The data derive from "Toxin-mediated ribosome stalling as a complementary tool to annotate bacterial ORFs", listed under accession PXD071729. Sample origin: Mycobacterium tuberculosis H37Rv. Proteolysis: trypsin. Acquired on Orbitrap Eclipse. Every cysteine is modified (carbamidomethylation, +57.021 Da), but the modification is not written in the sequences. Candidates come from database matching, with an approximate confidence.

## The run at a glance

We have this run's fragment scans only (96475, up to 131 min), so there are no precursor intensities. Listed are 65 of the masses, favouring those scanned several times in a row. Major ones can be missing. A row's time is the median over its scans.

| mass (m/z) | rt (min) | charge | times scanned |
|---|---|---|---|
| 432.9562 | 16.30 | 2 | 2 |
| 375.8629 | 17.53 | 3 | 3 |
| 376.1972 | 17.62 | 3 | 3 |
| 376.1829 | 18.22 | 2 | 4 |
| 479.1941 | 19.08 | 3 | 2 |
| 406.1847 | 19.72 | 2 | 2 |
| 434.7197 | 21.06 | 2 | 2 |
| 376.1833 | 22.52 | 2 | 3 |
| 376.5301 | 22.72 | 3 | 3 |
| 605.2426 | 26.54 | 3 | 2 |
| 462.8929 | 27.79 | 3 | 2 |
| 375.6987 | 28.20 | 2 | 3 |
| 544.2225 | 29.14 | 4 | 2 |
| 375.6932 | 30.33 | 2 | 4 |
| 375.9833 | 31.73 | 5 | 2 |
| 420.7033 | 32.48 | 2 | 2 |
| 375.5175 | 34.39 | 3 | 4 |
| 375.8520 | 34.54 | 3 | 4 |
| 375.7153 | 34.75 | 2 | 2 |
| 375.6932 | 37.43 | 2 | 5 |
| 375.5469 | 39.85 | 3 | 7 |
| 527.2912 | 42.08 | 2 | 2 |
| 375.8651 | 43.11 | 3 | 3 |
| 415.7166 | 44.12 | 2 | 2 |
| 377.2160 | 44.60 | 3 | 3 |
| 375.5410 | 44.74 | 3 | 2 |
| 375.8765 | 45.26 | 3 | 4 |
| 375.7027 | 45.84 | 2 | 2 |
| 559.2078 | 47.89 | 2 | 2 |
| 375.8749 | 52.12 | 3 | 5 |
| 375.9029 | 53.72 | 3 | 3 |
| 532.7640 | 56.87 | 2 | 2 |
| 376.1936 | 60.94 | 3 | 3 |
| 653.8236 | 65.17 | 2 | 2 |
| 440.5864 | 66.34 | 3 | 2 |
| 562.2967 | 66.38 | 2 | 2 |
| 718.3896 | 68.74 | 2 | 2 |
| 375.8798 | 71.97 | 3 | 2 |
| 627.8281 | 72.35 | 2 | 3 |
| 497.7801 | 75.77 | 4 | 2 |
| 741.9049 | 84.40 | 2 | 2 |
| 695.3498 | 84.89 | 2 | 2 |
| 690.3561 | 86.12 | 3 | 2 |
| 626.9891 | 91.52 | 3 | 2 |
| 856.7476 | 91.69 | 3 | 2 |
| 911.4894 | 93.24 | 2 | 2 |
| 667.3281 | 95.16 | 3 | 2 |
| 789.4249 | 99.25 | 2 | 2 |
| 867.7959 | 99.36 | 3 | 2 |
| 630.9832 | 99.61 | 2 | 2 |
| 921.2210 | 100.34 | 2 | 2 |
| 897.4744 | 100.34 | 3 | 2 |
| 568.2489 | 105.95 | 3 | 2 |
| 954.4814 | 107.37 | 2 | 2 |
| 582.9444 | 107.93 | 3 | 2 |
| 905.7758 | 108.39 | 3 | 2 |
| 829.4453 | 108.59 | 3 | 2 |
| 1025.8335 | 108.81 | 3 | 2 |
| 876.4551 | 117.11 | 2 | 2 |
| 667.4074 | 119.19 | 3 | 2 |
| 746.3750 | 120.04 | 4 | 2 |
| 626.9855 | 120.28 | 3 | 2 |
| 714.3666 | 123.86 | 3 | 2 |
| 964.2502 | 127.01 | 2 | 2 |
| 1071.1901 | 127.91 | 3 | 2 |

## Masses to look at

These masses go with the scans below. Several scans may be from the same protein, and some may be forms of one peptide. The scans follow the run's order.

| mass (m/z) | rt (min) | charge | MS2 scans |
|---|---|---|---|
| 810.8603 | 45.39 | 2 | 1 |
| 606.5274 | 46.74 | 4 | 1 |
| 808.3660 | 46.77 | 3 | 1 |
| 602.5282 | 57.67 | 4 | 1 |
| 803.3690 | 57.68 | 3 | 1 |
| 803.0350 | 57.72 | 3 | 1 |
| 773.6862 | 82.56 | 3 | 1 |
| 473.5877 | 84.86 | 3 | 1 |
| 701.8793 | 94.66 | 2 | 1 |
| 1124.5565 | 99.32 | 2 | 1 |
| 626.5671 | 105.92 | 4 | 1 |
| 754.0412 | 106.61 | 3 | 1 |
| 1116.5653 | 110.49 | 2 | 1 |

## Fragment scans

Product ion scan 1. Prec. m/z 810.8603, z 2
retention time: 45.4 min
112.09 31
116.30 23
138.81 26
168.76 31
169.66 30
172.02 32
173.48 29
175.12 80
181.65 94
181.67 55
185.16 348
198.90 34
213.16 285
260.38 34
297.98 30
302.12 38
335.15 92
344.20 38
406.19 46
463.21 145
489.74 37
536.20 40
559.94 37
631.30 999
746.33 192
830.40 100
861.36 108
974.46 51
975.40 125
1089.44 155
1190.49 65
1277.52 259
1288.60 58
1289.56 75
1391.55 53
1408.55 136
Best hit: IVMSTNNDDPAGACR
Certainty: high, 99%
Source protein: 3-oxoacyl-[acyl-carrier-protein] synthase 2 (kasB, P9WQD7)
Interpreted peaks: 112.09 (imm(R-NH3)); 175.12 (y1); 185.16 (a2); 213.16 (b2); 335.15 (y2); 344.20 (b3); 406.19 (y3); 463.21 (y4); 631.30 (y6); 746.33 (y7); 861.36 (y8); 975.40 (y9); 1089.44 (y10); 1190.49 (y11); 1277.52 (y12); 1391.55 (y13-NH3); 1408.55 (y13)

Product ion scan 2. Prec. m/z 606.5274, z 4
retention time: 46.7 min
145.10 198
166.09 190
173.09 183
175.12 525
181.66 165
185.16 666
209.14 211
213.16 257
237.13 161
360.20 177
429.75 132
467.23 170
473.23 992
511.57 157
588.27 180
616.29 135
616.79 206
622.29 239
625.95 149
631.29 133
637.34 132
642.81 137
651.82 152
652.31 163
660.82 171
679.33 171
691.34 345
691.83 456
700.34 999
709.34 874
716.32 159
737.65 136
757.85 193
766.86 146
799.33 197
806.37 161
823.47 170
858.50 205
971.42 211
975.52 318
Best hit: IVM(+15.99)STNNDDPAGACRPFDRDR
Certainty: fairly high, 90%
Source protein: 3-oxoacyl-[acyl-carrier-protein] synthase 2 (kasB, P9WQD7)
Interpreted peaks: 175.12 (y1); 185.16 (a2); 213.16 (b2); 360.20 (b3); 473.23 (y12^3); 511.57 (y13^3); 616.29 (y10-H2O^2); 616.79 (y10-NH3^2); 625.95 (y16^3); 651.82 (y11-H2O^2); 652.31 (y11-NH3^2); 660.82 (y11^2); 700.34 (y12-H2O^2); 709.34 (y12^2); 737.65 (y19^3); 757.85 (y13-H2O^2); 766.86 (y13^2)

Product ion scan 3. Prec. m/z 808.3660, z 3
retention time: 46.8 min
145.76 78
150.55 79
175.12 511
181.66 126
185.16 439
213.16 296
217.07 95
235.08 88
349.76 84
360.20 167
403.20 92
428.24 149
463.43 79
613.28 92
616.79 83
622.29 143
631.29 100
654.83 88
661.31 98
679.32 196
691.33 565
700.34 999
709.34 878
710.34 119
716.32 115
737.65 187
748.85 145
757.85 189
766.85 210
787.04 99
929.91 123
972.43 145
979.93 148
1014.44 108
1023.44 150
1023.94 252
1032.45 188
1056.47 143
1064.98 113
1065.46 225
The same neutral mass as scan 2, at another charge and at about the same time. The peaks in common include that scan's b2, b3, y1, y12^2, y13^2 and y19^3.
Best hit: IVM(+15.99)STNNDDPAGACRPFDRDR
Certainty: fairly high, 90%
Source protein: 3-oxoacyl-[acyl-carrier-protein] synthase 2 (kasB, P9WQD7)
Interpreted peaks: 175.12 (y1); 185.16 (a2); 213.16 (b2); 235.08 (int(M(+15.99)S)); 360.20 (b3); 403.20 (y6^2); 428.24 (y3-H2O); 613.28 (int(PAGACR)); 700.34 (y12-H2O^2); 709.34 (y12^2); 737.65 (y19^3); 757.85 (y13-H2O^2); 766.85 (y13^2); 929.91 (y16-NH3^2); 979.93 (y17-H2O^2); 1023.44 (y18-H2O^2); 1023.94 (y18-NH3^2); 1032.45 (y18^2)

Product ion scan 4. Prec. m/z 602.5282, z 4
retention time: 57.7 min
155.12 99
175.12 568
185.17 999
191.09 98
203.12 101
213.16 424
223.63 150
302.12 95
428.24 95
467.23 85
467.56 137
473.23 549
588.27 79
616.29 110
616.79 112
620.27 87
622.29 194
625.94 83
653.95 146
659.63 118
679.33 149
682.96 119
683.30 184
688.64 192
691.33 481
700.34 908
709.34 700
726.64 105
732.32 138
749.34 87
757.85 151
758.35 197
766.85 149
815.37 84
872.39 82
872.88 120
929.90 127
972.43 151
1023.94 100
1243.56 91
Relative to scan 3, this peptide measures about 15.99 Da lighter. Recurring here: scan 3's b2, y1, y12^2 and y13^2. Shifted by that mass, divided by the ion's charge: that scan's y19^3 to 732.32.
Best hit: IVMSTNNDDPAGACRPFDRDR
Certainty: fairly high, 90%
Source protein: 3-oxoacyl-[acyl-carrier-protein] synthase 2 (kasB, P9WQD7)
Interpreted peaks: 175.12 (y1); 185.17 (a2); 213.16 (b2); 223.63 (y3^2); 428.24 (y3-H2O); 473.23 (y12^3); 616.29 (y10-H2O^2); 616.79 (y10-NH3^2); 625.94 (y16^3); 659.63 (y17^3); 688.64 (y18^3); 700.34 (y12-H2O^2); 709.34 (y12^2); 732.32 (y19^3); 757.85 (y13-H2O^2); 758.35 (y13-NH3^2); 766.85 (y13^2); 815.37 (y14-H2O^2); 872.39 (y15-H2O^2); 872.88 (y15-NH3^2); 929.90 (y16-NH3^2); 972.43 (b18-H2O^2); 1023.94 (y18-NH3^2)

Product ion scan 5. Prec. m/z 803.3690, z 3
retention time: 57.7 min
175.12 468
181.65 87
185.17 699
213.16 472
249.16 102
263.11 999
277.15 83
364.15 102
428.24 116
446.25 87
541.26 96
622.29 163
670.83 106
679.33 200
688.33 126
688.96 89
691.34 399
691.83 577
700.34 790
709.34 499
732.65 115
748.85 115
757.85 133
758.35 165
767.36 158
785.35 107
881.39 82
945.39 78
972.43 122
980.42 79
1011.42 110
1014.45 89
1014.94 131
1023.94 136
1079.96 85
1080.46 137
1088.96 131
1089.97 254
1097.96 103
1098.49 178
Best hit: IVMSTNNDDPAGACRPFDRDR selected as M+1
Certainty: fairly high, 90%
Source protein: 3-oxoacyl-[acyl-carrier-protein] synthase 2 (kasB, P9WQD7)
Interpreted peaks: 175.12 (y1); 185.17 (a2); 213.16 (b2); 428.24 (y3-H2O); 446.25 (y3); 700.34 (y12-H2O^2); 709.34 (y12^2); 757.85 (y13-H2O^2); 758.35 (y13-H2O^2 13C); 881.39 (y15^2); 980.42 (y17-NH3^2); 1023.94 (y18-NH3^2); 1088.96 (y19-H2O^2)

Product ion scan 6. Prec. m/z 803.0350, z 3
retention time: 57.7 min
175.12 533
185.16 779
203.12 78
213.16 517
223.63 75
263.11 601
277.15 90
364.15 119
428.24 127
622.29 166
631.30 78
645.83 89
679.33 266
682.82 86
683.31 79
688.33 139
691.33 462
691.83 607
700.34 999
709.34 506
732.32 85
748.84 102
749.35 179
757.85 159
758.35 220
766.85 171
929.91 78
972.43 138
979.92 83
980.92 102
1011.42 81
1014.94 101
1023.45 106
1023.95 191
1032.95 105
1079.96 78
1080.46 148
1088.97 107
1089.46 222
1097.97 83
Same neutral mass as scan 4, at another charge and at about the same time. Shared peaks include scan 4's b2, y1, y3^2, y12^2, y13^2 and y19^3.
Best hit: IVMSTNNDDPAGACRPFDRDR
Certainty: fairly high, 90%
Source protein: 3-oxoacyl-[acyl-carrier-protein] synthase 2 (kasB, P9WQD7)
Interpreted peaks: 175.12 (y1); 185.16 (a2); 213.16 (b2); 223.63 (y3^2); 428.24 (y3-H2O); 700.34 (y12-H2O^2); 709.34 (y12^2); 732.32 (y19^3); 757.85 (y13-H2O^2); 758.35 (y13-NH3^2); 766.85 (y13^2); 979.92 (y17-H2O^2); 1023.45 (y18-H2O^2); 1023.95 (y18-NH3^2); 1088.97 (y19-H2O^2); 1089.46 (y19-NH3^2); 1097.97 (y19^2)

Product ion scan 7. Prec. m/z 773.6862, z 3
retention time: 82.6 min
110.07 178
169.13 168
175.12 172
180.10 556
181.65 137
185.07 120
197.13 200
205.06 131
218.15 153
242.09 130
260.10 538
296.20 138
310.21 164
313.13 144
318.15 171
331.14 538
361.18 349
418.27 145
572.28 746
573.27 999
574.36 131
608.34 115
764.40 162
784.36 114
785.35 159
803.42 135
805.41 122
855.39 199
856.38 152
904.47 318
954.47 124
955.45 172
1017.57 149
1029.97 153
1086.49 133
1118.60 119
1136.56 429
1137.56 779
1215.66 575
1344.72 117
Best hit: IM(+15.99)GASITSDGFHMVAPDPN(+0.98)GER
Certainty: medium, 80%
Source protein: 3-oxoacyl-[acyl-carrier-protein] synthase 2 (kasB, P9WQD7), if the peptide is right
Interpreted peaks: 110.07 (imm(H)); 175.12 (y1); 197.13 (b2-CH4SO); 318.15 (b3); 361.18 (y3); 573.27 (y5); 856.38 (y8); 955.45 (y9); 1029.97 (y20^2); 1086.49 (y10)

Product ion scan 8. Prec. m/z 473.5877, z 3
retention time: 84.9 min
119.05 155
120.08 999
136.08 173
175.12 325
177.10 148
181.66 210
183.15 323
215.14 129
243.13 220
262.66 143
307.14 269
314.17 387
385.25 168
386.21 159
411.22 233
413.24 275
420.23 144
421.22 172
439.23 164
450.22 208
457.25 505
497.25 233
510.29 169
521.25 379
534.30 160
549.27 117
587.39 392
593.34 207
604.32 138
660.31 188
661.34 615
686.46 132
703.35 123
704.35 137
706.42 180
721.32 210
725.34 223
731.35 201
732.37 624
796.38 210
Best hit: IEAVPIAGFAQM(+15.99)R
Certainty: high, 99%
Source protein: 3-oxoacyl-[acyl-carrier-protein] synthase 2 (kasB, P9WQD7)
Interpreted peaks: 120.08 (imm(F)); 175.12 (y1); 215.14 (a2); 243.13 (b2); 314.17 (b3); 385.25 (a4); 386.21 (y3-CH4SO); 413.24 (b4); 450.22 (y3); 457.25 (y4-CH4SO); 510.29 (b5); 521.25 (y4); 604.32 (y5-CH4SO); 725.34 (y6); 796.38 (y7)
Likely interfering peptide: SLHTLFGDELCK/3 at m/z 473.90, with 307.14 (y2); 420.23 (y3); 439.23 (b4); 549.27 (y4); 721.32 (y6)

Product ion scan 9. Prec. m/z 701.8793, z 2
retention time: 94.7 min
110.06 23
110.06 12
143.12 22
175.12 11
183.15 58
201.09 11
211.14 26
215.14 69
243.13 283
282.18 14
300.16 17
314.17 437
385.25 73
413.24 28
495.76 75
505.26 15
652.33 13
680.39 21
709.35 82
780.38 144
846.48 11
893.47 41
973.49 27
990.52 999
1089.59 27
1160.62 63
Relative to scan 8, the neutral mass is about 16.00 Da lighter. Recurring here: scan 8's b2, b3, b4 and y1. Shifted by that mass: that scan's y4 to 505.26, y6 to 709.35, y7 to 780.38.
Best hit: IEAVPIAGFAQMR
Certainty: high, 99%
Source protein: 3-oxoacyl-[acyl-carrier-protein] synthase 2 (kasB, P9WQD7)
Interpreted peaks: 175.12 (y1); 183.15 (int(PI-CO)); 201.09 (int(EA)); 211.14 (int(PI)); 215.14 (a2); 243.13 (b2); 282.18 (int(PIA)); 300.16 (int(EAV)); 314.17 (b3); 385.25 (a4); 413.24 (b4); 495.76 (y9^2); 505.26 (y4); 652.33 (y5); 709.35 (y6); 780.38 (y7); 893.47 (y8); 973.49 (y9-NH3); 990.52 (y9); 1089.59 (y10); 1160.62 (y11)

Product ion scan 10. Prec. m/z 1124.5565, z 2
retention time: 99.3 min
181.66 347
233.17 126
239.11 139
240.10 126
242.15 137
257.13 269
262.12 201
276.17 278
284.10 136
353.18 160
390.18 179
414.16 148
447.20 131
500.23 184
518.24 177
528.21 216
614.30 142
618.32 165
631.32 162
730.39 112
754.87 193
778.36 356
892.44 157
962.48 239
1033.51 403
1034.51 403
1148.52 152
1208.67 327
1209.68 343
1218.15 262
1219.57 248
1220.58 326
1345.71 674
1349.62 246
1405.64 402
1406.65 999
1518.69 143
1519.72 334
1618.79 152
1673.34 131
Best hit: AW(+3.99)QQIVLGEADAAICGGVETR
Certainty: fairly high, 90%
Source protein: 3-oxoacyl-[acyl-carrier-protein] synthase 2 (kasB, P9WQD7)
Interpreted peaks: 262.12 (b2); 276.17 (y2); 390.18 (b3); 447.20 (int(W(+3.99)QQ)); 500.23 (b4-H2O); 518.24 (b4); 614.30 (b5-NH3); 618.32 (y6); 631.32 (b5); 730.39 (b6); 778.36 (y7); 962.48 (y9); 1033.51 (y10); 1034.51 (y10 13C); 1148.52 (y11); 1219.57 (y12); 1220.58 (y12 13C); 1405.64 (y14)

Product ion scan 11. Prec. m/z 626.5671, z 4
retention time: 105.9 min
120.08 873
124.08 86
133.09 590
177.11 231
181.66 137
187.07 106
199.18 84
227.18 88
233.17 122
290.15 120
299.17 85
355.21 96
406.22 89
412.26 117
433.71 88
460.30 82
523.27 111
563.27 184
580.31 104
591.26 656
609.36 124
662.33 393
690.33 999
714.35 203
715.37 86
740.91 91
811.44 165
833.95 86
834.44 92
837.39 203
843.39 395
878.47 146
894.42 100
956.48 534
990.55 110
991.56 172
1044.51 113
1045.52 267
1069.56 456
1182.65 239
Best hit: DRDGFVFGEGGALLLIETEEHAK
Certainty: high, 99%
Source protein: 3-oxoacyl-[acyl-carrier-protein] synthase 2 (kasB, P9WQD7)
Interpreted peaks: 120.08 (imm(F)); 187.07 (int(GE)); 199.18 (int(LL-CO)); 227.18 (int(LL)); 299.17 (int(GGAL)); 355.21 (y3); 563.27 (a5); 591.26 (b5); 662.33 (a6); 690.33 (b6); 714.35 (y6); 740.91 (y14^2); 833.95 (y16^2); 837.39 (b7); 843.39 (y7); 894.42 (b8); 956.48 (y8); 1069.56 (y9); 1182.65 (y10)

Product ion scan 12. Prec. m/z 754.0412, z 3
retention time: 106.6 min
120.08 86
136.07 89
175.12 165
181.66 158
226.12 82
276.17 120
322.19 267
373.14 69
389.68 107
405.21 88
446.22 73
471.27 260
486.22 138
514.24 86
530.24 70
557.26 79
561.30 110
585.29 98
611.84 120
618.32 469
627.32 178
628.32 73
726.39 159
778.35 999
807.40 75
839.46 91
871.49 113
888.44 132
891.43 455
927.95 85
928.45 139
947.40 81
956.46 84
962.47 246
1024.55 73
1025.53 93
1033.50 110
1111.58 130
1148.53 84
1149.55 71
Best hit: none found

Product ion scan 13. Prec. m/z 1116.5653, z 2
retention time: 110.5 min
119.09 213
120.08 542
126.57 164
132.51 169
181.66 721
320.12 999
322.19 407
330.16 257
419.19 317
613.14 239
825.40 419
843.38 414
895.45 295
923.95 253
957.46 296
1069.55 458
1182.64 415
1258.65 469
Relative to scan 11, the neutral mass is about 271.12 Da lighter. Shared peaks include that scan's y7, y9 and y10. Moved by the same mass: that scan's b5 to 320.12 (b3 here).
Best hit: DGFVFGEGGALLLIETEEHAK
Certainty: fairly high, 90%
Source protein: 3-oxoacyl-[acyl-carrier-protein] synthase 2 (kasB, P9WQD7)
Interpreted peaks: 120.08 (imm(F)); 320.12 (b3); 419.19 (b4); 843.38 (y7); 1069.55 (y9); 1182.64 (y10); 1258.65 (b13-H2O)

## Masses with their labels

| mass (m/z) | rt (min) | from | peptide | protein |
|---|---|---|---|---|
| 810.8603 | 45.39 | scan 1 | IVMSTNNDDPAGACR | kasB |
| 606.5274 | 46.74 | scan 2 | IVM(+15.99)STNNDDPAGACRPFDRDR | kasB |
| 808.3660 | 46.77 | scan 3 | IVM(+15.99)STNNDDPAGACRPFDRDR | kasB |
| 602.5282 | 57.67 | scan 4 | IVMSTNNDDPAGACRPFDRDR | kasB |
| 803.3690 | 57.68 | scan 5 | IVMSTNNDDPAGACRPFDRDR selected as M+1 | kasB |
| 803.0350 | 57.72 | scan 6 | IVMSTNNDDPAGACRPFDRDR | kasB |
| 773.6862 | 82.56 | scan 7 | IM(+15.99)GASITSDGFHMVAPDPN(+0.98)GER (uncertain) | kasB, if the peptide is right |
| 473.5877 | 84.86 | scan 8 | IEAVPIAGFAQM(+15.99)R | kasB |
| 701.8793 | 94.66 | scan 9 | IEAVPIAGFAQMR | kasB |
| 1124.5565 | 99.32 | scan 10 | AW(+3.99)QQIVLGEADAAICGGVETR | kasB |
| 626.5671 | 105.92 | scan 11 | DRDGFVFGEGGALLLIETEEHAK | kasB |
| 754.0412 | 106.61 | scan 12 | unassigned | - |
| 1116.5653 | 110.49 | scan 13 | DGFVFGEGGALLLIETEEHAK | kasB |

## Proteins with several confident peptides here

- Scans 1, 2, 3, 4, 5, 6, 8, 9, 10, 11 and 13: 6 peptides of 3-oxoacyl-[acyl-carrier-protein] synthase 2 (kasB, P9WQD7). These scans cover residues 180-255 of its 417 residues. Scan 7 may belong here too.